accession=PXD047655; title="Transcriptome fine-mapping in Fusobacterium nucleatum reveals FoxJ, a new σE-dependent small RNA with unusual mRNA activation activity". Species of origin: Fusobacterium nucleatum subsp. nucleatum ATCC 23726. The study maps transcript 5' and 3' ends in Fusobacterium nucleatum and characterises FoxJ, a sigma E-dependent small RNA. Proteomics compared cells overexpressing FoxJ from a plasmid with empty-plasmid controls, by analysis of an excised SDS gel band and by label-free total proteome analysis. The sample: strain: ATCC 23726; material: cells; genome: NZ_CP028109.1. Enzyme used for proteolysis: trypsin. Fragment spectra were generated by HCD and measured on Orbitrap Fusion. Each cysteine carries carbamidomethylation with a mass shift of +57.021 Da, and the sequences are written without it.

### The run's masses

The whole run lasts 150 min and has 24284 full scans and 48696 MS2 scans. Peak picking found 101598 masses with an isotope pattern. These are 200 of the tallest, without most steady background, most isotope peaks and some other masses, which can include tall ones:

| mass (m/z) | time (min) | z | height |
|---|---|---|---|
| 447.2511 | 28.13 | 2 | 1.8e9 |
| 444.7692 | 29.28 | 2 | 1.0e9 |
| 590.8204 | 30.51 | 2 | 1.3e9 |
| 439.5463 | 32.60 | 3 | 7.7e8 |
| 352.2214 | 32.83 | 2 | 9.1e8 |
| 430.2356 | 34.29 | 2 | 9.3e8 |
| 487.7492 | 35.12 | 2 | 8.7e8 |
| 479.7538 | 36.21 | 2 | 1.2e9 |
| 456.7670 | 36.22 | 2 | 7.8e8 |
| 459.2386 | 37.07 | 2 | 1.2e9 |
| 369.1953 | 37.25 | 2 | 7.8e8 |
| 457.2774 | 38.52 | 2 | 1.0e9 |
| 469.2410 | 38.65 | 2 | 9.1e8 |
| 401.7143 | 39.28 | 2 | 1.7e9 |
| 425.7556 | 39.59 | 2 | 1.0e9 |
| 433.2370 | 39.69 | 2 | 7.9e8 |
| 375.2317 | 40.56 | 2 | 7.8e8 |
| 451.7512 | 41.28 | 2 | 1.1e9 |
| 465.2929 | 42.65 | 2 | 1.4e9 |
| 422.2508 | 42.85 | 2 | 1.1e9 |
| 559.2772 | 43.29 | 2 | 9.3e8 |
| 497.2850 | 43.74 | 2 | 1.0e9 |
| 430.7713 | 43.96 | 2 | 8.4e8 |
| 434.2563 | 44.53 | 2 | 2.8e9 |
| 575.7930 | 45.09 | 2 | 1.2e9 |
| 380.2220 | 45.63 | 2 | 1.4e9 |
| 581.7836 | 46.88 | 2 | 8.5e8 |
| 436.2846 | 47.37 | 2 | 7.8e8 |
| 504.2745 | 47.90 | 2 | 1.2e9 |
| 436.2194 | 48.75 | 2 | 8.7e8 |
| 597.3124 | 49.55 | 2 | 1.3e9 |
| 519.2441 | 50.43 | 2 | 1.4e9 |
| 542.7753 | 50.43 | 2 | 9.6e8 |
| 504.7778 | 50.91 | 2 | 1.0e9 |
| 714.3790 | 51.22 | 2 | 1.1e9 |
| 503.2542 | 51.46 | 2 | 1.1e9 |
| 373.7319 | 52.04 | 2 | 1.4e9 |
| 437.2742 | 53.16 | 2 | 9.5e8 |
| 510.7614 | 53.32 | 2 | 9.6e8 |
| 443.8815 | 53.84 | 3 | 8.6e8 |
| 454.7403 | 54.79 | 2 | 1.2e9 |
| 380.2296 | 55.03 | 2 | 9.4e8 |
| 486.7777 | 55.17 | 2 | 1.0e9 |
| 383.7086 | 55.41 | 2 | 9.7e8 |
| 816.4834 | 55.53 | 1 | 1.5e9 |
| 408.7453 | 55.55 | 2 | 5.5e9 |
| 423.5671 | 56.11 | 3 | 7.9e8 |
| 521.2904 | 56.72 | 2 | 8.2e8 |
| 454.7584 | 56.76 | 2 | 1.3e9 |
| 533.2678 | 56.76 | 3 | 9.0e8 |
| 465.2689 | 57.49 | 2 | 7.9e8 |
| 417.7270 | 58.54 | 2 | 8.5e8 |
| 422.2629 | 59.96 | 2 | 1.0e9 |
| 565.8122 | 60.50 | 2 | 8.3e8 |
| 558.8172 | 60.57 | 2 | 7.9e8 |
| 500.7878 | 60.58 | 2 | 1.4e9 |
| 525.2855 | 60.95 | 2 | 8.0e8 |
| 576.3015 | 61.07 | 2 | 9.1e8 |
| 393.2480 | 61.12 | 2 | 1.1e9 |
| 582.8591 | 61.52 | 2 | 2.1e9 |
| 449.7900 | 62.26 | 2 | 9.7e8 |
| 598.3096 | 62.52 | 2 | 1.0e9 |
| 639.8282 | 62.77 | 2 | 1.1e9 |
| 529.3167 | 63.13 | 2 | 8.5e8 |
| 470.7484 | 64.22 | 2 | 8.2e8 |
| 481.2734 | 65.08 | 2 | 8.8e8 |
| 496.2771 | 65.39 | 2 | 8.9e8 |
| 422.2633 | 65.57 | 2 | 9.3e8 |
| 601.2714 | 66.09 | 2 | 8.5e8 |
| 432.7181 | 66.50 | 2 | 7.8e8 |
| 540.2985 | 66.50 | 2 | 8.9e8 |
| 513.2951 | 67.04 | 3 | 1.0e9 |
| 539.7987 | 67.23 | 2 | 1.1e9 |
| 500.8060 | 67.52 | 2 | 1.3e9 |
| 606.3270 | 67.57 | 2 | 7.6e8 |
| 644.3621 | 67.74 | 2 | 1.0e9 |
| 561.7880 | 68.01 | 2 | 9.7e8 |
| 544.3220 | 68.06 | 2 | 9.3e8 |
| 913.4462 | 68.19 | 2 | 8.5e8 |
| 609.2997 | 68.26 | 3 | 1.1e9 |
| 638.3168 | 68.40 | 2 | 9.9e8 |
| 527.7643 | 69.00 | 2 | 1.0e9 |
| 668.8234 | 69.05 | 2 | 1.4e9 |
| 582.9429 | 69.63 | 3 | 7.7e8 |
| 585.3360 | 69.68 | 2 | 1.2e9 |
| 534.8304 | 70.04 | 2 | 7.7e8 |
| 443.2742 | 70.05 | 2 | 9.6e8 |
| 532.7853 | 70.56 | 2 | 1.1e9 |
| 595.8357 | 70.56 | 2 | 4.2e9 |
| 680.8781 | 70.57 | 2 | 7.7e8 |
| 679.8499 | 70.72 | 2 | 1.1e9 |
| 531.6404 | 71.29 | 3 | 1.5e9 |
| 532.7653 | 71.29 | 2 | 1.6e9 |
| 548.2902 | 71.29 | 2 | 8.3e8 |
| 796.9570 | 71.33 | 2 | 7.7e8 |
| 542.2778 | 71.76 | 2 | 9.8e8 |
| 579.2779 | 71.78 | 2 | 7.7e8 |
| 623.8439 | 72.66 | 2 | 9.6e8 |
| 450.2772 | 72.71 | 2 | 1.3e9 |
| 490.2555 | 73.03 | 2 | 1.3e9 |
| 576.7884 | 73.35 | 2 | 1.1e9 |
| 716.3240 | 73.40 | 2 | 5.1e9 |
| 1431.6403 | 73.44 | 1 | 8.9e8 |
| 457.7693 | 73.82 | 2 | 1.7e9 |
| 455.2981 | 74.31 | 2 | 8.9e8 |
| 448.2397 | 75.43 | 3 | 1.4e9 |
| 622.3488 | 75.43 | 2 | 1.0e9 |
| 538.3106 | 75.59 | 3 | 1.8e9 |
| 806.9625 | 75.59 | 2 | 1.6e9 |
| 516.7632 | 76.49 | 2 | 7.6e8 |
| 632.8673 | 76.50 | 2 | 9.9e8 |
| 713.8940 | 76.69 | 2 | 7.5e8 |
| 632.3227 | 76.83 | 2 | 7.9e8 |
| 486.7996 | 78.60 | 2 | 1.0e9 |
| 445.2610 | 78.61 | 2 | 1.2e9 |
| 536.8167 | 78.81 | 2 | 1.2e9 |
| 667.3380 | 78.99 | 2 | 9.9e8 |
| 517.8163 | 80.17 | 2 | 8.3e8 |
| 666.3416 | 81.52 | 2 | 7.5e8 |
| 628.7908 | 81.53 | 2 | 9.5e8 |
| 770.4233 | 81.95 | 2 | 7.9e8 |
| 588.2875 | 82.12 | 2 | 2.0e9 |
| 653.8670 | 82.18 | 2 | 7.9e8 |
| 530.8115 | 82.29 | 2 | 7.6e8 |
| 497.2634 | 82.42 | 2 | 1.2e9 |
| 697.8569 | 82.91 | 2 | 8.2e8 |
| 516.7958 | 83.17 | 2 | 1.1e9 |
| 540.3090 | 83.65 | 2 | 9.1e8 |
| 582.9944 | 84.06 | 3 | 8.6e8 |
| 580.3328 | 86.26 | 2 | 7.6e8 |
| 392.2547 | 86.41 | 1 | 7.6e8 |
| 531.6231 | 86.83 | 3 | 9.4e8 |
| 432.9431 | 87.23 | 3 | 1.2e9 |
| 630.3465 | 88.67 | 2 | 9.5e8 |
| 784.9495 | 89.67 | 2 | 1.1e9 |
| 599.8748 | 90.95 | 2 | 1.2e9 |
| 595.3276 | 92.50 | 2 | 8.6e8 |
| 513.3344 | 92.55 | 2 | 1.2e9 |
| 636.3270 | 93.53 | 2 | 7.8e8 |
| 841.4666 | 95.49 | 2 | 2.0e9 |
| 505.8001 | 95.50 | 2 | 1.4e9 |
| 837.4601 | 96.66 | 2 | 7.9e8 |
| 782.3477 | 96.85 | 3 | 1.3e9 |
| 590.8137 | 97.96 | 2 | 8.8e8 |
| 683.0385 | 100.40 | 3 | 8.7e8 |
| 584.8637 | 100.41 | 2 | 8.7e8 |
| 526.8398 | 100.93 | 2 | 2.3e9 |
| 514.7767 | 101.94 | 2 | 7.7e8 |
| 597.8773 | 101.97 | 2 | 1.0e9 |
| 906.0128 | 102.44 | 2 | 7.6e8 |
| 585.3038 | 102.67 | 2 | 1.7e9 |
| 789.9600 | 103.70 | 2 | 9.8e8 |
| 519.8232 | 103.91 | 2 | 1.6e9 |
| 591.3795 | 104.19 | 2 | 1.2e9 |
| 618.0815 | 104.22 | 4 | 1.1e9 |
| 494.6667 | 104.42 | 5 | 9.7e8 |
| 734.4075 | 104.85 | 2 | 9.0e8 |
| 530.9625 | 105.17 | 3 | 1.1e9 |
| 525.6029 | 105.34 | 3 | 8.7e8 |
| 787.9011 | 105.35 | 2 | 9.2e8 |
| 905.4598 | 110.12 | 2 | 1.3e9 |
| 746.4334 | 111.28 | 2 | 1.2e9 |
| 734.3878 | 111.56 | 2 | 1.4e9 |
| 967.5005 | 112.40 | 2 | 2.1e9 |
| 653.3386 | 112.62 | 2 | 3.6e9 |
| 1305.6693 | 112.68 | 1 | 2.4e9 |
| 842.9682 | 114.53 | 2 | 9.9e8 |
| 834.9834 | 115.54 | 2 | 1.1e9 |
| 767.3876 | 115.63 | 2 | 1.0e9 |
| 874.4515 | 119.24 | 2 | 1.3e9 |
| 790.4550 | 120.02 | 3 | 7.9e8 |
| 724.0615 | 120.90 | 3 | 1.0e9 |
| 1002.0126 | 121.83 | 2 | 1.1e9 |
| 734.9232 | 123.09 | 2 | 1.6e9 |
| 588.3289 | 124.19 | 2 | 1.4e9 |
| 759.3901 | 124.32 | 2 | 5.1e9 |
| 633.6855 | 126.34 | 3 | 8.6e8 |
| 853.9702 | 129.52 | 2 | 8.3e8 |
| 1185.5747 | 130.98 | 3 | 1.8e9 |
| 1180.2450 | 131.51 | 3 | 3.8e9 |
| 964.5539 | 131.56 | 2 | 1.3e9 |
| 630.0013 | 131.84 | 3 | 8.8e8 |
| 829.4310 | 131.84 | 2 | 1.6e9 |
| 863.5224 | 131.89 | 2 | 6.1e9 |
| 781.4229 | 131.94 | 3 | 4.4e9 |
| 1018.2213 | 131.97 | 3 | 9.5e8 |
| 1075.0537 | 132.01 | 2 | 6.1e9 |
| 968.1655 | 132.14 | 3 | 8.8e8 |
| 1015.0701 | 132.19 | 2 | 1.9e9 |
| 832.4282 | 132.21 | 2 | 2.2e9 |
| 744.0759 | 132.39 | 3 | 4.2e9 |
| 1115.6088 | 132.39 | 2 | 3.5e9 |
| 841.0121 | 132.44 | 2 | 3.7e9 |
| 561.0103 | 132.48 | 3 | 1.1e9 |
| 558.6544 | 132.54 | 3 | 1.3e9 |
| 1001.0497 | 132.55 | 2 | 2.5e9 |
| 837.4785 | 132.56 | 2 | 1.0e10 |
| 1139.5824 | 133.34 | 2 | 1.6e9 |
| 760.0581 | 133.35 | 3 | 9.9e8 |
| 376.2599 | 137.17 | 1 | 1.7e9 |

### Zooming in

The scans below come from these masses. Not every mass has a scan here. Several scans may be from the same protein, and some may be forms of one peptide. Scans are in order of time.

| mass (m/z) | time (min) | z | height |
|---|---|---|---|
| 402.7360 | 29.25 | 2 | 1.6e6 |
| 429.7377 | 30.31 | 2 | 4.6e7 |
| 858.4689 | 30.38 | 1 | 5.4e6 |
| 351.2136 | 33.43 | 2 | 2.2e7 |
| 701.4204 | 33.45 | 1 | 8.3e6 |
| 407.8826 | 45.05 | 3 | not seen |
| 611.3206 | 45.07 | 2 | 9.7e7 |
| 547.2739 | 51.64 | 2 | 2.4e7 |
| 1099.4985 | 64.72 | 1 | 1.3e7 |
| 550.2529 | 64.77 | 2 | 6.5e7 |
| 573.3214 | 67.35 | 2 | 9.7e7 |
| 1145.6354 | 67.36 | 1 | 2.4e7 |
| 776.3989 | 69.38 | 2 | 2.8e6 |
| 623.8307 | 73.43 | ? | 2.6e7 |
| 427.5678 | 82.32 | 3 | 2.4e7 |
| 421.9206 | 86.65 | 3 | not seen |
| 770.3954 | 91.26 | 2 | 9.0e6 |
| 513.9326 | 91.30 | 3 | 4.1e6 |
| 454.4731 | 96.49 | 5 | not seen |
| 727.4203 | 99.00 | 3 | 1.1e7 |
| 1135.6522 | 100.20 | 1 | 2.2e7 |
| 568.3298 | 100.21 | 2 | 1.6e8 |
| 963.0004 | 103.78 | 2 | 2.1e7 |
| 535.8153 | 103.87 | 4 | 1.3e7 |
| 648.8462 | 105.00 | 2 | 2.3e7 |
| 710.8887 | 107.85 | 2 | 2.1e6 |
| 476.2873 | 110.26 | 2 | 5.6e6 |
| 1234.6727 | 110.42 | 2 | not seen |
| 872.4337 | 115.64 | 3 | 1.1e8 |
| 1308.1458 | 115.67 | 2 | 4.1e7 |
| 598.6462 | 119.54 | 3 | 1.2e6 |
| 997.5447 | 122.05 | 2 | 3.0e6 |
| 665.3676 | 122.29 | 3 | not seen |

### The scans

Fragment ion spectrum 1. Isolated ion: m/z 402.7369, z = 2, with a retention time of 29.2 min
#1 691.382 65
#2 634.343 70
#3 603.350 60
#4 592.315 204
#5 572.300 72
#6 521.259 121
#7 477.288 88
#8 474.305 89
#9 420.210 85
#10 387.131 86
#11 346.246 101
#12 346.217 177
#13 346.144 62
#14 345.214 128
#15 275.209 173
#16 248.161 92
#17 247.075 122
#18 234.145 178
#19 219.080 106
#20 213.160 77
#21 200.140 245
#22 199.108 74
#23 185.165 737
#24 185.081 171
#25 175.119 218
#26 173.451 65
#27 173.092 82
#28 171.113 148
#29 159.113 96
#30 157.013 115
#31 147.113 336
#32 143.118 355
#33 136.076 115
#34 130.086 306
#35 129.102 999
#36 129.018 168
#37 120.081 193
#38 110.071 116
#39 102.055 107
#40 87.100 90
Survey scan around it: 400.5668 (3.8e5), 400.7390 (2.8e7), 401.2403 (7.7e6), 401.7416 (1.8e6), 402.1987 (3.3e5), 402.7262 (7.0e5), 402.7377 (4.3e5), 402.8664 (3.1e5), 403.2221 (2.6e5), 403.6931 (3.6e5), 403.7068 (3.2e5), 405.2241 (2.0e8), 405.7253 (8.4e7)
Ions assigned:
147.113	y1
275.209	y2
346.246	y3
477.288	y4
592.315	y5
691.382	y6
213.160	b2
129.102	y1-H2O
130.086	y1-NH3
185.165	a2
346.144	int(VDM)
Suggested sequence: LVDMAKK (high, 99%)
Source protein: Oxidoreductase, NAD-binding domain protein (wlbA, D5RFG6)

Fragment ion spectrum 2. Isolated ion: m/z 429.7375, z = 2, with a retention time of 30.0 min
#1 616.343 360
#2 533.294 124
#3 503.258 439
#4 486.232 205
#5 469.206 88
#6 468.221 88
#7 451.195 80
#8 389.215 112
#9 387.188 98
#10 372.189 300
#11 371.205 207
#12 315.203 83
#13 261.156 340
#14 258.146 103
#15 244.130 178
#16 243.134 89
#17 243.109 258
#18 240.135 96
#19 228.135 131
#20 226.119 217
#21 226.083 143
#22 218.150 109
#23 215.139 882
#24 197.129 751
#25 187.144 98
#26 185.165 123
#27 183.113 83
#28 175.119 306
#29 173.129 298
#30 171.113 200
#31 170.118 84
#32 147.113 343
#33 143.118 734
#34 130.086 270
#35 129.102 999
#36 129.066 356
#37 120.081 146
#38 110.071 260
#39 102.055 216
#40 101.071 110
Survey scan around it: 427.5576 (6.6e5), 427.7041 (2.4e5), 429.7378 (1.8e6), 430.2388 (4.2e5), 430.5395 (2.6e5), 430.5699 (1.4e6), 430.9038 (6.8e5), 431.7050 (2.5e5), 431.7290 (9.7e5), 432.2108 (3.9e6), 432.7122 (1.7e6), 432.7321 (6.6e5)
Ions assigned:
147.113	y1
261.156	y2
389.215	y3
503.258	y4
616.343	y5
243.134	b2
129.102	y1-H2O
130.086	y1-NH3
244.130	y2-NH3
371.205	y3-H2O
372.189	y3-NH3
486.232	y4-NH3
102.055	a1
215.139	a2
101.071	Q immonium
Suggested sequence: EILNQNK (fairly high, 95%)
Source protein: Oxidoreductase, NAD-binding domain protein (wlbA, D5RFG6)

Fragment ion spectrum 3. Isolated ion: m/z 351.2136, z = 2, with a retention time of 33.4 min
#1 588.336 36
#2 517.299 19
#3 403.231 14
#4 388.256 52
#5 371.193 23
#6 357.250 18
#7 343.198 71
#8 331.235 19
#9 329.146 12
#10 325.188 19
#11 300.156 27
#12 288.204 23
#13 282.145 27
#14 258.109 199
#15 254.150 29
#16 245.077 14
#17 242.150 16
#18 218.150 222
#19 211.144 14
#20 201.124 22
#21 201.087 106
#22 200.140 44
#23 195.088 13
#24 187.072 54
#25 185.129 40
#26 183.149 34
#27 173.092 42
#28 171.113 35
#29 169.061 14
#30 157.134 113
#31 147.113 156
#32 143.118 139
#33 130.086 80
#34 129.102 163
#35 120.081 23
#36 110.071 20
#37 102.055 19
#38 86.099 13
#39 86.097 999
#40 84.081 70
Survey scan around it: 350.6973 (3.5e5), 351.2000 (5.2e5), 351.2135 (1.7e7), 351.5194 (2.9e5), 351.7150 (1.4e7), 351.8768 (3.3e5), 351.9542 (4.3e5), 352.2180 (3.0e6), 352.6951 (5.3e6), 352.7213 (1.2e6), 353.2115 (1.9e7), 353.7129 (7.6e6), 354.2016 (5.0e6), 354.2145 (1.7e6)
Ions assigned:
147.113	y1
218.150	y2
331.235	y3
388.256	y4
517.299	y5
588.336	y6
185.129	b2
371.193	b4
129.102	y1-H2O
130.086	y1-NH3
200.140	y2-H2O
201.124	y2-NH3
157.134	a2
343.198	a4
143.118	int(GI-CO)
169.061	int(EG-H2O)
171.113	int(GI)
173.092	int(AE-CO)
187.072	int(EG)
201.087	int(AE)
242.150	int(GIA)
258.109	int(AEG)
282.145	int(EGI-H2O)
300.156	int(EGI)
84.081	K-NH3 immonium
86.097	L/I immonium
102.055	E immonium
Suggested sequence: IAEGIAK (high, 99%)
Source protein: Oxidoreductase, NAD-binding domain protein (wlbA, D5RFG6)

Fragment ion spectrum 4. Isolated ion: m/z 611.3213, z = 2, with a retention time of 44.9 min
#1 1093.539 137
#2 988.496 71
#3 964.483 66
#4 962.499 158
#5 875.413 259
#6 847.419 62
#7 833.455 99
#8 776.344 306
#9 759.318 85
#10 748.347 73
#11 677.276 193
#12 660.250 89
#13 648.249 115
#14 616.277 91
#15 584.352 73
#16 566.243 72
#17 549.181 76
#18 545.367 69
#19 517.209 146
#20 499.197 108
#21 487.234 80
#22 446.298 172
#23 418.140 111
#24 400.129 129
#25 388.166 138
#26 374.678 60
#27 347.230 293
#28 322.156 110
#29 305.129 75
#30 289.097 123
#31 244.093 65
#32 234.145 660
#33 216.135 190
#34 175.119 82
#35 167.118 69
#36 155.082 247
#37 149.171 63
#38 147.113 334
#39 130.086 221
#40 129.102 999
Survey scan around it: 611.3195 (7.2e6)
Ions assigned:
147.113	y1
234.145	y2
347.230	y3
446.298	y4
545.367	y5
833.455	y7
962.499	y8
1093.539	y9
677.276	b5
776.344	b6
875.413	b7
988.496	b8
129.102	y1-H2O
130.086	y1-NH3
216.135	y2-H2O
660.250	b5-NH3
759.318	b6-NH3
748.347	a6
847.419	a7
289.097	int(CQ)
388.166	int(CQV)
400.129	int(ECQ-H2O)
418.140	int(ECQ)
487.234	int(CQVV)
517.209	int(ECQV)
549.181	int(MECQ)
Suggested sequence: KMECQVVLSK (high, 99%)
Source protein: Oxidoreductase, NAD-binding domain protein (wlbA, D5RFG6)

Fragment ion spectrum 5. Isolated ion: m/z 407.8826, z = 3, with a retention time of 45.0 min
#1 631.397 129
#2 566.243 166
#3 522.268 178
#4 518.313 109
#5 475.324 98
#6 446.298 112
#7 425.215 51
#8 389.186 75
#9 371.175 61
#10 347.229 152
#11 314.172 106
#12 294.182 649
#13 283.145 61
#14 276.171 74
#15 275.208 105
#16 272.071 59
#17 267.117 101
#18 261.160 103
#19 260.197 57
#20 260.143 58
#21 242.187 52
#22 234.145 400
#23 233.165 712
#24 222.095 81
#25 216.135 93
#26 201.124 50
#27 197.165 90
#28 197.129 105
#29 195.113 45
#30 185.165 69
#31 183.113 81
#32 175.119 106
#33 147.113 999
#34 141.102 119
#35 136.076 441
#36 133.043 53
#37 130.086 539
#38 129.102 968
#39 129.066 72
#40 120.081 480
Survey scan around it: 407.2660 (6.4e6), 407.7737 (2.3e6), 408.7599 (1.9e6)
Same neutral mass as scan 4, at another charge and at about the same time. The peaks in common include scan 4's y1, y2, y3 and y4.
Ions assigned:
147.113	y1
234.145	y2
347.229	y3
446.298	y4
260.143	b2
389.186	b3
129.102	y1-H2O
130.086	y1-NH3
216.135	y2-H2O
371.175	b3-H2O
133.043	C(cam) immonium
Suggested sequence: KMECQVVLSK (high, 99%)
Source protein: Oxidoreductase, NAD-binding domain protein (wlbA, D5RFG6)

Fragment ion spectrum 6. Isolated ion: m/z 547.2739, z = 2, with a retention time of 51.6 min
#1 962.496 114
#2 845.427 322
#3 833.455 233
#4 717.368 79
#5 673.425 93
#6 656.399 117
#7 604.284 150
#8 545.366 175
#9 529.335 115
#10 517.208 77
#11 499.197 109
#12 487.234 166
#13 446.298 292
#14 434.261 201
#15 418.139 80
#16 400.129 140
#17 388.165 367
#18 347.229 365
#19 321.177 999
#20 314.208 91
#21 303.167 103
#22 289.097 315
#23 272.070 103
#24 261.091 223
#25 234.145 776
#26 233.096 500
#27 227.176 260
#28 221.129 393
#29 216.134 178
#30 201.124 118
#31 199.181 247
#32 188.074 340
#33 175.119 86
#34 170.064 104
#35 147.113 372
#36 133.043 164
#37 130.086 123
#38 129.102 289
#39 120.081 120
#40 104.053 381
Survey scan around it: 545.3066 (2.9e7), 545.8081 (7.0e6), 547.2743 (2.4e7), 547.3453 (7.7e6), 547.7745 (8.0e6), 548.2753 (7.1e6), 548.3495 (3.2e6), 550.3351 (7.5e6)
Against scan 5, the neutral mass is about 128.09 Da lighter. Shared peaks include that scan's y1, y2, y3 and y4. Moved by the same mass: scan 5's b3 to 261.091 (b2 here).
Ions assigned:
147.113	y1
234.145	y2
347.229	y3
446.298	y4
545.366	y5
673.425	y6
833.455	y7
962.496	y8
261.091	b2
129.102	y1-H2O
130.086	y1-NH3
216.134	y2-H2O
656.399	y6-NH3
233.096	a2
201.124	int(LS)
289.097	int(CQ)
388.165	int(CQV)
400.129	int(ECQ-H2O)
418.139	int(ECQ)
487.234	int(CQVV)
517.208	int(ECQV)
104.053	M immonium
133.043	C(cam) immonium
Suggested sequence: MECQVVLSK (high, 99%)
Source protein: Oxidoreductase, NAD-binding domain protein (wlbA, D5RFG6)

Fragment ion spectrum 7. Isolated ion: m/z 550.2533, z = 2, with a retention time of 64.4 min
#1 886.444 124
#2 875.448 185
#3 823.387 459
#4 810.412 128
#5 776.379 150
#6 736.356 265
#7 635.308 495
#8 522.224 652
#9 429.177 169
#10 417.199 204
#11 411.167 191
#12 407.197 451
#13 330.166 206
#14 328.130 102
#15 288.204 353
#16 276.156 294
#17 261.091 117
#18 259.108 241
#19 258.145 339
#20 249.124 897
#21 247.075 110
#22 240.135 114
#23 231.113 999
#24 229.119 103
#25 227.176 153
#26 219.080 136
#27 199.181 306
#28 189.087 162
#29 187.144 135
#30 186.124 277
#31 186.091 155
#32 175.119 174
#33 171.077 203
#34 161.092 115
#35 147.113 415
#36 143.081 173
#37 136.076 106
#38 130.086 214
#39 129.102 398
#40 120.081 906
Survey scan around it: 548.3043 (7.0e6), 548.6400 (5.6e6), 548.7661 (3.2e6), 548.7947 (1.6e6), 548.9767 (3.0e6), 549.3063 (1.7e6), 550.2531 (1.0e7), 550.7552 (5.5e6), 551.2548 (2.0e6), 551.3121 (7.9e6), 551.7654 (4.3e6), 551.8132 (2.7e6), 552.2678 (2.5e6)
Ions assigned:
147.113	y1
276.156	y2
407.197	y3
522.224	y4
635.308	y5
736.356	y6
823.387	y7
129.102	y1-H2O
130.086	y1-NH3
258.145	y2-H2O
259.108	b2-H2O
249.124	a2
161.092	int(ST-CO)
171.077	int(ST-H2O)
189.087	int(ST)
219.080	int(DM-CO)
229.119	int(LD)
247.075	int(DM)
261.091	int(ME)
330.166	int(TLD)
417.199	int(STLD)
120.081	F immonium
Suggested sequence: EFSTLDMEK (high, 99%)
Source protein: Oxidoreductase, NAD-binding domain protein (wlbA, D5RFG6)

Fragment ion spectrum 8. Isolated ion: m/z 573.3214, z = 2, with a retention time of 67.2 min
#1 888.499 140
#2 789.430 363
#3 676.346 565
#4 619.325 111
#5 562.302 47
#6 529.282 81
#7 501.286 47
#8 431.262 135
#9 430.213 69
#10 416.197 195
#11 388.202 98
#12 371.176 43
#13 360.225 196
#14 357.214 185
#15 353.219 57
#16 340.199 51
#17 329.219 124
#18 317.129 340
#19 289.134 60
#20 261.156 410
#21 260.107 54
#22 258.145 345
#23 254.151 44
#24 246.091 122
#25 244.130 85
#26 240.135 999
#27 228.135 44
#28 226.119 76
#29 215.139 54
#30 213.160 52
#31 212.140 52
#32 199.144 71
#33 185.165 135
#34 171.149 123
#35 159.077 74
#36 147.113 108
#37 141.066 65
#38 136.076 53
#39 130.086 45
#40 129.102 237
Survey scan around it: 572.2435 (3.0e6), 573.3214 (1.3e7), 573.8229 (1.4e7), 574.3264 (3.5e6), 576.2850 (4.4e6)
Ions assigned:
147.113	y1
261.156	y2
360.225	y3
431.262	y4
562.302	y5
619.325	y6
676.346	y7
789.430	y8
888.499	y9
159.077	b2
258.145	b3
357.214	b4
129.102	y1-H2O
130.086	y1-NH3
244.130	y2-NH3
141.066	b2-H2O
240.135	b3-H2O
329.219	a4
171.149	int(VV-CO)
185.165	int(VI-CO)
199.144	int(VV)
213.160	int(VI)
228.135	int(IGG)
246.091	int(GGM)
260.107	int(GMA)
317.129	int(GGMA)
416.197	int(MAVN)
Suggested sequence: GTVVIGGMAVNK (high, 99%)
Source protein: Oxidoreductase, NAD-binding domain protein (wlbA, D5RFG6)

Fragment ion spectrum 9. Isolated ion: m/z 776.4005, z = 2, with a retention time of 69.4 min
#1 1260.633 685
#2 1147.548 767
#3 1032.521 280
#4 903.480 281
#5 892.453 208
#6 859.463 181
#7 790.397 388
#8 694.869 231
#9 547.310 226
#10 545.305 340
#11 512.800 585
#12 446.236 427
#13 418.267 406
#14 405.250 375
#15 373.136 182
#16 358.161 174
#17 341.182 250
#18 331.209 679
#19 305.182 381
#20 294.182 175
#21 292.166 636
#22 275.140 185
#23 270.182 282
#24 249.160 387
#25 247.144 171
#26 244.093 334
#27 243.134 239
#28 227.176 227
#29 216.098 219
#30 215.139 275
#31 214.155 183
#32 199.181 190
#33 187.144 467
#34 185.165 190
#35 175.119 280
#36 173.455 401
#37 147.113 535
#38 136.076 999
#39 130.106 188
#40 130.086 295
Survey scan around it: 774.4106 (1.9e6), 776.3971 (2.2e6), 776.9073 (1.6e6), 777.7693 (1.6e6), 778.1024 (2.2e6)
Ions assigned:
147.113	y1
305.182	y3
418.267	y4
547.310	y5
790.397	y7
903.480	y8
1032.521	y9
1147.548	y10
1260.633	y11
694.869	y12(2+)
292.166	b2
405.250	b3
130.086	y1-NH3
275.140	b2-NH3
215.139	int(EI-CO)
216.098	int(NE-CO)
243.134	int(EI)
244.093	int(NE)
358.161	int(IDE)
373.136	int(NEE)
136.076	Y immonium
Suggested sequence: YKIDEINEELGTK (high, 99%)
Source protein: PRD domain protein (HMPREF0397_0764, D5RC29)

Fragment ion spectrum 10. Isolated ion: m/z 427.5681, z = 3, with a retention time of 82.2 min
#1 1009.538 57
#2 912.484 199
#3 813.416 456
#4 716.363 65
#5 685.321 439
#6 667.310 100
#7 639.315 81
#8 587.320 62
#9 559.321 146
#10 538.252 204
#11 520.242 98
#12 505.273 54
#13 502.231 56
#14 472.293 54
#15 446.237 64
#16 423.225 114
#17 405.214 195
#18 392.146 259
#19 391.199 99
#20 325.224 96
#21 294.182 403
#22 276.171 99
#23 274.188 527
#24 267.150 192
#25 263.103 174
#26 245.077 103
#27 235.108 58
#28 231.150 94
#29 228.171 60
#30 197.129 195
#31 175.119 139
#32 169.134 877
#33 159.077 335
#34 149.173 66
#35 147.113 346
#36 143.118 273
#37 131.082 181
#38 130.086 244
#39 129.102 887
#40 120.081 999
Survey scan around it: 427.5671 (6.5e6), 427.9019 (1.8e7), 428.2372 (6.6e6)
Ions assigned:
147.113	y1
294.182	y2
423.225	y3
538.252	y4
685.321	y5
813.416	y6
912.484	y7
1009.538	y8
505.273	y8(2+)
159.077	b2
129.102	y1-H2O
130.086	y1-NH3
276.171	y2-H2O
405.214	y3-H2O
520.242	y4-H2O
667.310	y5-H2O
131.082	a2
169.134	int(PV-CO)
197.129	int(PV)
228.171	int(VK)
235.108	int(FD-CO)
245.077	int(DE)
263.103	int(FD)
325.224	int(PVK)
391.199	int(KFD)
392.146	int(FDE)
472.293	int(PVKF)
587.320	int(PVKFD)
716.363	int(PVKFDE)
120.081	F immonium
Suggested sequence: TGLPVKFDEFK (high, 99%)
Source protein: Oxidoreductase, NAD-binding domain protein (wlbA, D5RFG6)

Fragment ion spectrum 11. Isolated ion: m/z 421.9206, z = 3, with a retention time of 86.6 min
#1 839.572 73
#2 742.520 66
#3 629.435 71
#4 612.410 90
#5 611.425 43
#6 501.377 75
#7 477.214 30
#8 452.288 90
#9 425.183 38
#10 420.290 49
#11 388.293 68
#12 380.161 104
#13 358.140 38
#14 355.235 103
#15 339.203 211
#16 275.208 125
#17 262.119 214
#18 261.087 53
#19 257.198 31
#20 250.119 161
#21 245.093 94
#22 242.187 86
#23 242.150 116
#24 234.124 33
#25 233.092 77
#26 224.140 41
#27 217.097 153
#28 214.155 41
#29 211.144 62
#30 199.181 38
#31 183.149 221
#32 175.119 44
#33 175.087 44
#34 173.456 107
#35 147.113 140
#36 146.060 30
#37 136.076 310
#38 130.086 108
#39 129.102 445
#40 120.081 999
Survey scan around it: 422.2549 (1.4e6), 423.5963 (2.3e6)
Ions assigned:
147.113	y1
275.208	y2
388.293	y3
501.377	y4
629.435	y5
742.520	y6
839.572	y7
420.290	y7(2+)
262.119	b2
425.183	b3
129.102	y1-H2O
130.086	y1-NH3
257.198	y2-H2O
612.410	y5-NH3
245.093	b2-NH3
234.124	a2
183.149	int(PI-CO)
211.144	int(PI)
214.155	int(IQ-CO)
242.150	int(IQ)
242.187	int(LK)
339.203	int(PIQ)
355.235	int(IQL)
452.288	int(PIQL)
120.081	F immonium
136.076	Y immonium
Suggested sequence: FNYPIQLLKK (high, 99%)
Source protein: Oxidoreductase, NAD-binding domain protein (wlbA, D5RFG6)

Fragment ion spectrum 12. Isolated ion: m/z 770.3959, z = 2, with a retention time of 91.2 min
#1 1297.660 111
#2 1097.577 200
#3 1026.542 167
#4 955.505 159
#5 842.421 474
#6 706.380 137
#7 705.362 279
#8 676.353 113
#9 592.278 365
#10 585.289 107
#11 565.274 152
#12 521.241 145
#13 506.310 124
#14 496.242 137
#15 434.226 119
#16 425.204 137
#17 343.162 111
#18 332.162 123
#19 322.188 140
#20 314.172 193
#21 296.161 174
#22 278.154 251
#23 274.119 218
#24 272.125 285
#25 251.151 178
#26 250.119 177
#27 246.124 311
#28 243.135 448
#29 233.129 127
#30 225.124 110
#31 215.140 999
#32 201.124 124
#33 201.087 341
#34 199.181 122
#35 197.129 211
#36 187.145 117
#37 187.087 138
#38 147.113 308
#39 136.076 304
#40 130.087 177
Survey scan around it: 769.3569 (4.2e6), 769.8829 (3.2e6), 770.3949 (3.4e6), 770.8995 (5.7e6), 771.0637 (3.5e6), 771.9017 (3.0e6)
Ions assigned:
147.113	y1
278.154	y2
521.241	y4
592.278	y5
705.362	y6
842.421	y7
955.505	y8
1026.542	y9
1097.577	y10
1297.660	y12
243.135	b2
314.172	b3
585.289	b6
130.087	y1-NH3
225.124	b2-H2O
296.161	b3-H2O
425.204	b4-H2O
496.242	b5-H2O
215.140	a2
201.087	int(AE)
251.151	int(IH)
272.125	int(AEA)
322.188	int(AIH)
343.162	int(AEAA)
Suggested sequence: ELAEAAIHLANEMK (high, 99%)
Source protein: phosphoenolpyruvate--glycerone phosphotransferase (HMPREF0397_1020, D5RCT5)

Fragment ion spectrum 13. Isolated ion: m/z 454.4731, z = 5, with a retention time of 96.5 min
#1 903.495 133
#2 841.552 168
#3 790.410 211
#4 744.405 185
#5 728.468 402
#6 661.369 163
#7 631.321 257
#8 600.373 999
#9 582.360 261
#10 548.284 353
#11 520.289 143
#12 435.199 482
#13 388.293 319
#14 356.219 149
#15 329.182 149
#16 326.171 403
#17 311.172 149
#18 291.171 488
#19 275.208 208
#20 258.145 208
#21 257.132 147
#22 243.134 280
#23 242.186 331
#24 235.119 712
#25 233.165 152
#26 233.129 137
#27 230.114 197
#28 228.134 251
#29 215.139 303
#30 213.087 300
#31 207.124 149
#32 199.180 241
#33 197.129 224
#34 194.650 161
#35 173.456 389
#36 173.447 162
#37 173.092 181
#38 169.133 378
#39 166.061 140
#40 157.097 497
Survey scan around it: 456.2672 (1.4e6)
Ions assigned:
275.208	y2
388.293	y3
194.650	y3(2+)
600.373	y5
728.468	y6
841.552	y7
157.097	b2
228.134	b3
329.182	b4
582.360	y5-H2O
311.172	b4-H2O
230.114	int(GAT)
326.171	int(PDL)
356.219	int(EIL)
435.199	int(PHAE)
548.284	int(PHAEI)
631.321	int(PVPHAE)
661.369	int(PHAEIL)
Suggested sequence: VGATPVPHAEILELIKPDLKK (fairly high, 90%)
Source protein: NLPA lipoprotein (metQ, D5RAR6)

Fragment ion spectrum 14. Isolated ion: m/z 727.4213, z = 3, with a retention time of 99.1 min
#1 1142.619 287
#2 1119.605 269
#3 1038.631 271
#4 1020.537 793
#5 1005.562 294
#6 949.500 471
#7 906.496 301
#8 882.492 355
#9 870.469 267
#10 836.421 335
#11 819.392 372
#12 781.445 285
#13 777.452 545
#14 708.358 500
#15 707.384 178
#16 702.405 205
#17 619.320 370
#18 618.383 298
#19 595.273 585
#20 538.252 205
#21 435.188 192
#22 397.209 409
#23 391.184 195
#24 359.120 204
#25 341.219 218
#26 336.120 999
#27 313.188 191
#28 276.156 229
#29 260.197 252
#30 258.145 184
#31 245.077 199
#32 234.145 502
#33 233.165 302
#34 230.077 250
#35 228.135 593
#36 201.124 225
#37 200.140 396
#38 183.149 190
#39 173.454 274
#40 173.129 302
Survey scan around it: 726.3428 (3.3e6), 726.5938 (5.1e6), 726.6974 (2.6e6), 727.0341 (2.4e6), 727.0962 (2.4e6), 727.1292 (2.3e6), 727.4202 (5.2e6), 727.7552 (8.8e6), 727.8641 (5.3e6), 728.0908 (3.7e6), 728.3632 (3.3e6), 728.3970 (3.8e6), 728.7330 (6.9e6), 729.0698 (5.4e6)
Ions assigned:
234.145	y2
397.209	y3
777.452	y7
906.496	y8
1005.562	y9
1142.619	y10
1038.631	b10
702.405	b13(2+)
258.145	int(SLG)
341.219	int(LNL)
Suggested sequence: KLNLVSLGNVHVEPLGLYSK (fairly high, 90%)
Source protein: NLPA lipoprotein (metQ, D5RAR6)
Probable second peptide in the scan: DGYVALQLGFDEK (2+), giving y2 276.156, b3 336.120, y3 391.184, b4 435.188, y4 538.252, y5 595.273, y6 708.358, y7 836.421, y8 949.500, y9 1020.537, y10 1119.605

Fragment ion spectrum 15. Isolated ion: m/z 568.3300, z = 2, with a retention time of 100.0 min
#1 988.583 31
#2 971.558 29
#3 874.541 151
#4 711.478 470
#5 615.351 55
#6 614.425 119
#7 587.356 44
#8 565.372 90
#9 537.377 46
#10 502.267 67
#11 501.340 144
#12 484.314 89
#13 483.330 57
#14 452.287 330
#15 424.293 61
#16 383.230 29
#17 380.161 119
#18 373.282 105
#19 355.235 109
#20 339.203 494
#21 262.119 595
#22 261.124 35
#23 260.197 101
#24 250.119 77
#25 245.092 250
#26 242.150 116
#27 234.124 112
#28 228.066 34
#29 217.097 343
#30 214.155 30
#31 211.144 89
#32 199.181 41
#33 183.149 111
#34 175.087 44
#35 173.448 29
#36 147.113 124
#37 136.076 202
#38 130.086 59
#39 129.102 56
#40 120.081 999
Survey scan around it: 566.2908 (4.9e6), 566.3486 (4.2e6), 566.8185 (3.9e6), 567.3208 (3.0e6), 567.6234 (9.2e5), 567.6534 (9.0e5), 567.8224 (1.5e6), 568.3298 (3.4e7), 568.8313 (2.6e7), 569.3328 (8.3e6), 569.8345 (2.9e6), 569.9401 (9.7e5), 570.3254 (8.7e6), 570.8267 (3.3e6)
Compared with scan 11, this peptide measures about 128.09 Da lighter. The peaks in common include that scan's b2 and y1. Moved by the same mass: that scan's y3 to 260.197 (y2 here), y4 to 373.282 (y3 here), y5 to 501.340 (y4 here), y6 to 614.425 (y5 here), y7 to 711.478 (y6 here).
Ions assigned:
147.113	y1
260.197	y2
373.282	y3
501.340	y4
614.425	y5
711.478	y6
874.541	y7
988.583	y8
262.119	b2
129.102	y1-H2O
130.086	y1-NH3
483.330	y4-H2O
484.314	y4-NH3
971.558	y8-NH3
245.092	b2-NH3
234.124	a2
183.149	int(PI-CO)
211.144	int(PI)
214.155	int(IQ-CO)
242.150	int(IQ)
261.124	int(YP)
339.203	int(PIQ)
355.235	int(IQL)
452.287	int(PIQL)
502.267	int(YPIQ)
565.372	int(PIQLL)
120.081	F immonium
136.076	Y immonium
Suggested sequence: FNYPIQLLK (high, 99%)
Source protein: Oxidoreductase, NAD-binding domain protein (wlbA, D5RFG6)

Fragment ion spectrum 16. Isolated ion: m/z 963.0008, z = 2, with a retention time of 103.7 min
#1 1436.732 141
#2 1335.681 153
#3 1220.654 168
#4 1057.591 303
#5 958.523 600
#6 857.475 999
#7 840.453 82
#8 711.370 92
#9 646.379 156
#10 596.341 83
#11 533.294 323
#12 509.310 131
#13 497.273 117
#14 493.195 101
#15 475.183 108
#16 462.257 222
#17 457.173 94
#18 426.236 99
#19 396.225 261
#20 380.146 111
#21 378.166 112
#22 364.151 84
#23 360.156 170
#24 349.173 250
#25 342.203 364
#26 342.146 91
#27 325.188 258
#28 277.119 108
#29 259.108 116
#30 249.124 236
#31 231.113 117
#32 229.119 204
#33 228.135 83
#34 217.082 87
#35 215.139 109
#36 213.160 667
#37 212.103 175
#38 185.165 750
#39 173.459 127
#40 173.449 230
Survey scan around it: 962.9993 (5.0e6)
Ions assigned:
349.173	y3
462.257	y4
533.294	y5
646.379	y6
857.475	y8
958.523	y9
1057.591	y10
1220.654	y11
1335.681	y12
1436.732	y13
213.160	b2
342.203	b3
840.453	y8-NH3
185.165	a2
212.103	int(PN)
217.082	int(TD)
228.135	int(NL)
229.119	int(VE)
231.113	int(FT-H2O)
249.124	int(FT)
259.108	int(EF-H2O)
277.119	int(EF)
325.188	int(PNL)
360.156	int(EFT-H2O)
364.151	int(FTD)
378.166	int(EFT)
380.146	int(TDY)
396.225	int(PNLA)
426.236	int(TPNL)
493.195	int(EFTD)
509.310	int(PNLAL)
596.341	int(PNLALS)
Suggested sequence: IVEFTDYVTPNLALSDK (high, 99%)
Source protein: NLPA lipoprotein (metQ, D5RAR6)

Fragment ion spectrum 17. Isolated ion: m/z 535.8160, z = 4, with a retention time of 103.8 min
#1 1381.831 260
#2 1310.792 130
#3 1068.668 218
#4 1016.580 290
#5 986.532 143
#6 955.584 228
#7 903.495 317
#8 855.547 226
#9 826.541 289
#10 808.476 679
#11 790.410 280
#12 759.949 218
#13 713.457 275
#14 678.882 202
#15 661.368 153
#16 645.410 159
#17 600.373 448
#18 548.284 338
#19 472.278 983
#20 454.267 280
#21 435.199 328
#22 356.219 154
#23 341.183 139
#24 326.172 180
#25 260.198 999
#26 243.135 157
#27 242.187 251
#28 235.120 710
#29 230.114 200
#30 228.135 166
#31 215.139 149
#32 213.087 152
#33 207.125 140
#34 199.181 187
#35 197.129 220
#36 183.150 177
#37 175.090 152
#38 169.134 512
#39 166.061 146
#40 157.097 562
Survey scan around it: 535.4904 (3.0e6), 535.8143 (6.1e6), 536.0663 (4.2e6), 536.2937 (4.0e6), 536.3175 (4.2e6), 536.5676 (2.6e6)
Relative to scan 13, this peptide measures about 128.09 Da lighter. Shared peaks include that scan's b2 and b3. Shifted by that mass: that scan's y3 to 260.198 (y2 here), y5 to 472.278 (y4 here), y6 to 600.373 (y5 here), y7 to 713.457 (y6 here).
Ions assigned:
260.198	y2
472.278	y4
600.373	y5
713.457	y6
826.541	y7
955.584	y8
1068.668	y9
1310.792	y11
1381.831	y12
759.949	y13(2+)
808.476	y14(2+)
157.097	b2
228.135	b3
242.187	y2-H2O
454.267	y4-H2O
169.134	int(PV-CO)
197.129	int(PV)
207.125	int(PH-CO)
213.087	int(PD)
215.139	int(EI-CO)
230.114	int(GAT)
235.120	int(PH)
243.135	int(EI)
326.172	int(PDL)
341.183	int(KPD)
356.219	int(EIL)
435.199	int(PHAE)
548.284	int(PHAEI)
661.368	int(PHAEIL)
Suggested sequence: VGATPVPHAEILELIKPDLK (high, 99%)
Source protein: NLPA lipoprotein (metQ, D5RAR6)

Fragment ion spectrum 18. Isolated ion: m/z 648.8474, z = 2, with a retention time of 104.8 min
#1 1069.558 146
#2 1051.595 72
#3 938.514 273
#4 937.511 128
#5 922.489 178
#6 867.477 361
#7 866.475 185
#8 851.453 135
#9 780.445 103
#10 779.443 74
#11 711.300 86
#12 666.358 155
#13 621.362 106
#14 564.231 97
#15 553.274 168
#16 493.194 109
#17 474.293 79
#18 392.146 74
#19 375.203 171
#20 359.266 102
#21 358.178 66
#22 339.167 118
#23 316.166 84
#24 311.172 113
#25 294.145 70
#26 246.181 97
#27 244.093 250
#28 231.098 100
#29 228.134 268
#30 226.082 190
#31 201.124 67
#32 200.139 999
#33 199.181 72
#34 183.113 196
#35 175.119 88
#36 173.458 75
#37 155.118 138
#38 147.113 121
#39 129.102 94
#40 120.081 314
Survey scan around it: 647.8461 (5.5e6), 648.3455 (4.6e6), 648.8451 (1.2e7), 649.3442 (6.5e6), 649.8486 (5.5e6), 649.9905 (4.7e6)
Ions assigned:
147.113	y1
246.181	y2
359.266	y3
474.293	y4
621.362	y5
851.453	y7
922.489	y8
1069.558	y9
228.134	b2
375.203	b3
129.102	y1-H2O
358.178	b3-NH3
200.139	a2
231.098	int(TE)
392.146	int(EFD)
493.194	int(TEFD)
120.081	F immonium
Suggested sequence: NLFATEFDIVK (high, 99%)
Source protein: NLPA lipoprotein (metQ, D5RAR6)
Probable second peptide in the scan: ENLASLLSQYR (2+), giving y1 175.119, b2 244.093, y4 553.274, y5 666.358, y6 779.443, y7 866.475, y8 937.511

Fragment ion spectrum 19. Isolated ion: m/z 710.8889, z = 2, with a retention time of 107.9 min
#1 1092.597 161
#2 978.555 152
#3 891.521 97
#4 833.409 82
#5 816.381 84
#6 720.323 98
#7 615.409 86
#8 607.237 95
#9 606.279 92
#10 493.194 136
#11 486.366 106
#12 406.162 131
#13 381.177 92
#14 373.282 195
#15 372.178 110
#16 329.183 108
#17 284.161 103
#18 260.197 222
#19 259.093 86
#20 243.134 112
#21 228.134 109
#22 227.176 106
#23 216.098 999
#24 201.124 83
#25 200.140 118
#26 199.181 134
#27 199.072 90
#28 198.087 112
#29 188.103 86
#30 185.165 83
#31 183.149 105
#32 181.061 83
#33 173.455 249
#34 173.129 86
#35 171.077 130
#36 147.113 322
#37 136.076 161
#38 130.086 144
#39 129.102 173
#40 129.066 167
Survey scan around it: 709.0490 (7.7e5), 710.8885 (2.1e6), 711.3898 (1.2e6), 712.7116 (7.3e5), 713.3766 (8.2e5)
Ions assigned:
147.113	y1
260.197	y2
373.282	y3
486.366	y4
615.409	y5
891.521	y7
978.555	y8
1092.597	y9
216.098	b2
329.183	b3
129.102	y1-H2O
130.086	y1-NH3
198.087	b2-H2O
199.072	b2-NH3
188.103	a2
199.181	int(IL-CO)
200.140	int(NL-CO)
227.176	int(IL)
228.134	int(NL)
243.134	int(EI)
259.093	int(EE)
372.178	int(EEI)
406.162	int(FEE)
493.194	int(SFEE)
Suggested sequence: TNLNSFEEILIK (high, 99%)
Source protein: PRD domain protein (HMPREF0397_0764, D5RC29)

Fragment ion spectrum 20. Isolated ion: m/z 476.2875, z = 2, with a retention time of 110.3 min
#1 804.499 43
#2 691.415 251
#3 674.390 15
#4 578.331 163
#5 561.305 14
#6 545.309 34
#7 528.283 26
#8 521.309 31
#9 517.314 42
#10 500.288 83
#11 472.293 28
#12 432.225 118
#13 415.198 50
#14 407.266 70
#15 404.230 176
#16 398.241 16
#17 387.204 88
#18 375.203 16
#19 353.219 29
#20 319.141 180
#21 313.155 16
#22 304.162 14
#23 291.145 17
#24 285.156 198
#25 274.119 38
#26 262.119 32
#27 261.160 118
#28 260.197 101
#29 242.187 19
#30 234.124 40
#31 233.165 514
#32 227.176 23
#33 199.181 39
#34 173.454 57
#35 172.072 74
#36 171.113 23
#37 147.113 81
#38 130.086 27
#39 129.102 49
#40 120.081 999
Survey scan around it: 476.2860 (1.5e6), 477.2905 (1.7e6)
Ions assigned:
147.113	y1
260.197	y2
407.266	y3
521.309	y4
578.331	y5
691.415	y6
804.499	y7
261.160	b2
545.309	b5
129.102	y1-H2O
130.086	y1-NH3
242.187	y2-H2O
561.305	y5-NH3
674.390	y6-NH3
528.283	b5-NH3
233.165	a2
517.314	a5
171.113	int(LG)
172.072	int(GN)
199.181	int(LL-CO)
227.176	int(LL)
234.124	int(NF-CO)
262.119	int(NF)
285.156	int(LGN)
319.141	int(GNF)
375.203	int(NFL)
398.241	int(LLGN)
432.225	int(LGNF)
120.081	F immonium
Suggested sequence: FLLGNFLK (high, 99%)
Source protein: PRD domain protein (HMPREF0397_0764, D5RC29)

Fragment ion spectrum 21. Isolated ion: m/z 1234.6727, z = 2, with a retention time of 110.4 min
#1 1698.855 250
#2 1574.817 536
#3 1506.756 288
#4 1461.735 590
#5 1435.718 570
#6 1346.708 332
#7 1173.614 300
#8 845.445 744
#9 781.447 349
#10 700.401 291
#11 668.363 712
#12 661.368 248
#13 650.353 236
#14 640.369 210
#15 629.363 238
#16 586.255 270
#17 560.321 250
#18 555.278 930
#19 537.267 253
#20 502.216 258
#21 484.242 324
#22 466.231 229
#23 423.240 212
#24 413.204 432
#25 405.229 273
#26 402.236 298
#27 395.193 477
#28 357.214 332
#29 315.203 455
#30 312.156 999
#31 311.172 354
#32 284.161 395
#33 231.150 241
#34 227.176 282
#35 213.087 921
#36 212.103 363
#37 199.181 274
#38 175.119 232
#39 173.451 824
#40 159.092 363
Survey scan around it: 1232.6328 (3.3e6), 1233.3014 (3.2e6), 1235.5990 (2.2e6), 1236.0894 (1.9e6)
Ions assigned:
315.203	y3
402.236	y4
629.363	y6
700.401	y7
1346.708	y13
1461.735	y14
1574.817	y15
227.176	b2
781.447	b8
199.181	a2
312.156	int(PDV)
357.214	int(TAAI)
413.204	int(PDVT)
484.242	int(PDVTA)
555.278	int(PDVTAA)
Suggested sequence: ILPDVTAAIIN(deam)GNYALQANLSPAK (fairly high, 90%)
Source protein: NLPA lipoprotein (metQ, D5RAR6)

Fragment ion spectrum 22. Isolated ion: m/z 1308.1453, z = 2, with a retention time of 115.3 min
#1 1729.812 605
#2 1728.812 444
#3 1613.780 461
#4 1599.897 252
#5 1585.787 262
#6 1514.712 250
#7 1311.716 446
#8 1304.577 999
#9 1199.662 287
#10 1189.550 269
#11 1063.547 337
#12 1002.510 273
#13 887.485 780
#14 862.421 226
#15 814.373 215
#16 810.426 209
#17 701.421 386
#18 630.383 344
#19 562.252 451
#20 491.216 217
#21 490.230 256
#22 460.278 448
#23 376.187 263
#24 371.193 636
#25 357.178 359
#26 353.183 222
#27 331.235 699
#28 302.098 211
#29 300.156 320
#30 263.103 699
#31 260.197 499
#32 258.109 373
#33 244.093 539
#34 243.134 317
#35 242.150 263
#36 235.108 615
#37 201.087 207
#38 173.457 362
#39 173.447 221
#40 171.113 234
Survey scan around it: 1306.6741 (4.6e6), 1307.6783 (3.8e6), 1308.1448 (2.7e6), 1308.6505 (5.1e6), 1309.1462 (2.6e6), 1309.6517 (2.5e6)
Ions assigned:
260.197	y2
331.235	y3
460.278	y4
630.383	y6
701.421	y7
887.485	y9
1002.510	y10
1311.716	y13
263.103	b2
376.187	b3
491.216	b4
562.252	b5
1189.550	b10
1304.577	b11
1514.712	b13
1613.780	b14
1728.812	b15
235.108	a2
1585.787	a14
171.113	int(GL)
201.087	int(EA)
242.150	int(AGL)
243.134	int(LE)
244.093	int(EN)
258.109	int(GEA)
300.156	int(LDA)
302.098	int(DGE)
371.193	int(EAGL)
1729.812	b15 M+1
Suggested sequence: DFLDALDENRDPLVDGEAGLEAIK (high, 99%)
Source protein: Oxidoreductase, NAD-binding domain protein (wlbA, D5RFG6)

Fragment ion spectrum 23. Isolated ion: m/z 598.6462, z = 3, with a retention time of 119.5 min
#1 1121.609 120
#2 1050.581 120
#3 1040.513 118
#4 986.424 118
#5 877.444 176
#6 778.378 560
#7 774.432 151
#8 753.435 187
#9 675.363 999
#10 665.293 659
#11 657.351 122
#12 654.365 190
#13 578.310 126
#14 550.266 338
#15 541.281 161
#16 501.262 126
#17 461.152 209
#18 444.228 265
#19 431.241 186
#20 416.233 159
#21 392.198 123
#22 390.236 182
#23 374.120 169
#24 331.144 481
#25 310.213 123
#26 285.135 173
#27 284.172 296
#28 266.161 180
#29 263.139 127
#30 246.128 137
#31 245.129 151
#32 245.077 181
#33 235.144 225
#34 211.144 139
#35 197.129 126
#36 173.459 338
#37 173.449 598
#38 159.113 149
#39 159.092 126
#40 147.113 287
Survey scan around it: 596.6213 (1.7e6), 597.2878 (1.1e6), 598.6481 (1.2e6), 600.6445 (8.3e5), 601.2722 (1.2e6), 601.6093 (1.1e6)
Ions assigned:
147.113	y1
284.172	y2
431.241	y3
578.310	y4
675.363	y5
774.432	y6
1050.581	y8
1121.609	y9
266.161	y2-H2O
159.113	a2
310.213	int(LVP)
374.120	int(DEE)
392.198	int(PFF)
461.152	int(SDEE)
Suggested sequence: VSDEEIAYLVPFFHK (fairly high, 90%)
Source protein: PRD domain protein (HMPREF0397_0764, D5RC29)

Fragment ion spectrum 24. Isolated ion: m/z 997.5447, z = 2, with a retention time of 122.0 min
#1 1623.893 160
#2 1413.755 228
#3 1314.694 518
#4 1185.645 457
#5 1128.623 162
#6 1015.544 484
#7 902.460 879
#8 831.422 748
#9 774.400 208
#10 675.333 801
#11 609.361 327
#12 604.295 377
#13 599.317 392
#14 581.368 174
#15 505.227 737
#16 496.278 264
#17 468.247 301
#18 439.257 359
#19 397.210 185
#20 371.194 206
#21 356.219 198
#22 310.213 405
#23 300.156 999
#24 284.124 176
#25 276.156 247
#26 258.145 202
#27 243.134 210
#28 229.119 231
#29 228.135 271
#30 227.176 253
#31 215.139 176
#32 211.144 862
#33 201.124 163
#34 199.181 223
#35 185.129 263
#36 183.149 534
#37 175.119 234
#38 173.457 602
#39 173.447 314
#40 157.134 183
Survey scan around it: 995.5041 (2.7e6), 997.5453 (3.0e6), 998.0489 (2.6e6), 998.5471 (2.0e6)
Ions assigned:
276.156	y2
505.227	y4
604.295	y5
675.333	y6
774.400	y7
831.422	y8
902.460	y9
1015.544	y10
1128.623	y11
1185.645	y12
1314.694	y13
1413.755	y14
1623.893	y16
185.129	b2
300.156	b3
371.194	b4
468.247	b5
258.145	y2-H2O
157.134	a2
183.149	int(PL-CO)
199.181	int(LI-CO)
201.124	int(VE-CO)
211.144	int(PL)
227.176	int(LI)
228.135	int(AGV)
229.119	int(VE)
284.124	int(DAP)
310.213	int(PLV)
397.210	int(DAPL)
439.257	int(PLVE)
496.278	int(PLVEG)
609.361	int(PLVEGL)
Suggested sequence: IADAPLVEGLIAGVAVNDEK (high, 99%)
Source protein: phosphoenolpyruvate--glycerone phosphotransferase (HMPREF0397_1020, D5RCT5)

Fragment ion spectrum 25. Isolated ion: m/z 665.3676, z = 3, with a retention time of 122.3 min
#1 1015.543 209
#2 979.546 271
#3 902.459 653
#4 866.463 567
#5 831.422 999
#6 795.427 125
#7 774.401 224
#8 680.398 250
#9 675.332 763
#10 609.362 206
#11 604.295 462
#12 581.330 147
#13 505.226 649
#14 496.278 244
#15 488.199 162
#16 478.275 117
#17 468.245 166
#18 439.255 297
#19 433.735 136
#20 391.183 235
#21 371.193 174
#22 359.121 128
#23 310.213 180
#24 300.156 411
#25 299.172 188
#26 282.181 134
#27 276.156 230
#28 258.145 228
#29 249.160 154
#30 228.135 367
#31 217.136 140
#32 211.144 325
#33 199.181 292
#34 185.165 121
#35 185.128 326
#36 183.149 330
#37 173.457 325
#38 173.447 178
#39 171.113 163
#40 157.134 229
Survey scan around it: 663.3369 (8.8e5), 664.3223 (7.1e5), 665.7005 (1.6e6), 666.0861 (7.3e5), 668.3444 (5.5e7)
Same neutral mass as scan 24, in a different charge state and at about the same time. Recurring here: scan 24's y2, y4, y5, y6, y7, y8, y9 and y10.
Ions assigned:
276.156	y2
391.183	y3
505.226	y4
604.295	y5
675.332	y6
774.401	y7
831.422	y8
902.459	y9
1015.543	y10
185.128	b2
300.156	b3
371.193	b4
468.245	b5
581.330	b6
680.398	b7
866.463	b9
979.546	b10
258.145	y2-H2O
488.199	y4-NH3
157.134	a2
171.113	int(GL)
183.149	int(PL-CO)
211.144	int(PL)
228.135	int(AGV)
282.181	int(APL)
299.172	int(AGVA)
310.213	int(PLV)
359.121	int(NDE)
439.255	int(PLVE)
496.278	int(PLVEG)
609.362	int(PLVEGL)
Suggested sequence: IADAPLVEGLIAGVAVNDEK (high, 99%)
Source protein: phosphoenolpyruvate--glycerone phosphotransferase (HMPREF0397_1020, D5RCT5)

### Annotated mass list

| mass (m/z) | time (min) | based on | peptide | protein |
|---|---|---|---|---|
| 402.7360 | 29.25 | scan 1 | LVDMAKK | wlbA |
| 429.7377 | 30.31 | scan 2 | EILNQNK | wlbA |
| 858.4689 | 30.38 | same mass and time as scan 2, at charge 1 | EILNQNK | wlbA |
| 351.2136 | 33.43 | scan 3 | IAEGIAK | wlbA |
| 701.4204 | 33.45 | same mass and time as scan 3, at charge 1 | IAEGIAK | wlbA |
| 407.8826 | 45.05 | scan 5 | KMECQVVLSK | wlbA |
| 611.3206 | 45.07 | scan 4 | KMECQVVLSK | wlbA |
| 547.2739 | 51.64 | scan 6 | MECQVVLSK | wlbA |
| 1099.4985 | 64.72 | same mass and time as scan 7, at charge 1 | EFSTLDMEK | wlbA |
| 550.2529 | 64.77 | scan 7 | EFSTLDMEK | wlbA |
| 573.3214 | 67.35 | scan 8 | GTVVIGGMAVNK | wlbA |
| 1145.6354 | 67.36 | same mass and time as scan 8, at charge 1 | GTVVIGGMAVNK | wlbA |
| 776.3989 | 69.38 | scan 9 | YKIDEINEELGTK | PRD domain protein (D5RC29) |
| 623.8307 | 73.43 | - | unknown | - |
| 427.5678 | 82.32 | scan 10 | TGLPVKFDEFK | wlbA |
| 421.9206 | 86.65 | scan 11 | FNYPIQLLKK | wlbA |
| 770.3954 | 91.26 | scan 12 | ELAEAAIHLANEMK | phosphoenolpyruvate--glycerone phosphotransferase (D5RCT5) |
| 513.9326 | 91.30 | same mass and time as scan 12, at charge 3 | ELAEAAIHLANEMK | phosphoenolpyruvate--glycerone phosphotransferase (D5RCT5) |
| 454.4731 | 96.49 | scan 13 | VGATPVPHAEILELIKPDLKK | metQ |
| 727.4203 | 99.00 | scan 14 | KLNLVSLGNVHVEPLGLYSK | metQ |
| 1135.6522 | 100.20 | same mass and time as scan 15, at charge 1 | FNYPIQLLK | wlbA |
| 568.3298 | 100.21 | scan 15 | FNYPIQLLK | wlbA |
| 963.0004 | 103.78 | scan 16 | IVEFTDYVTPNLALSDK | metQ |
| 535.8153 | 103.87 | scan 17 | VGATPVPHAEILELIKPDLK | metQ |
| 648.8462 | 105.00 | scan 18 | NLFATEFDIVK | metQ |
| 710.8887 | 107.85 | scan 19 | TNLNSFEEILIK | PRD domain protein (D5RC29) |
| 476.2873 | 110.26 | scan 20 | FLLGNFLK | PRD domain protein (D5RC29) |
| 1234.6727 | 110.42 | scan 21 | ILPDVTAAIIN(deam)GNYALQANLSPAK | metQ |
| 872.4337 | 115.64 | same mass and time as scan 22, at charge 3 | DFLDALDENRDPLVDGEAGLEAIK | wlbA |
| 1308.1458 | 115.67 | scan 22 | DFLDALDENRDPLVDGEAGLEAIK | wlbA |
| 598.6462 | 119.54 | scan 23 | VSDEEIAYLVPFFHK | PRD domain protein (D5RC29) |
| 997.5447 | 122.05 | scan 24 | IADAPLVEGLIAGVAVNDEK | phosphoenolpyruvate--glycerone phosphotransferase (D5RCT5) |
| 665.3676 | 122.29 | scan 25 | IADAPLVEGLIAGVAVNDEK | phosphoenolpyruvate--glycerone phosphotransferase (D5RCT5) |

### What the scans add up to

- Scans 1, 2, 3, 4, 5, 6, 7, 8, 10, 11, 15 and 22: 11 peptides of Oxidoreductase, NAD-binding domain protein (wlbA, D5RFG6). These scans cover residues 16-22, 50-59, 65-71, 114-120, 133-142, 259-270, 306-329 and 340-359 of its 359 residues.
- Scans 9, 19, 20 and 23: 4 peptides of PRD domain protein (HMPREF0397_0764, D5RC29). These scans cover residues 35-47, 370-384, 531-538 and 545-556 of its 668 residues.
- Scans 12, 24 and 25: 2 peptides of phosphoenolpyruvate--glycerone phosphotransferase (HMPREF0397_1020, D5RCT5). These scans cover residues 12-25 and 94-113 of its 134 residues.
- Scans 13, 14, 16, 17, 18 and 21: 6 peptides of NLPA lipoprotein (metQ, D5RAR6). These scans cover residues 27-47, 54-70, 91-110, 153-163 and 181-204 of its 261 residues.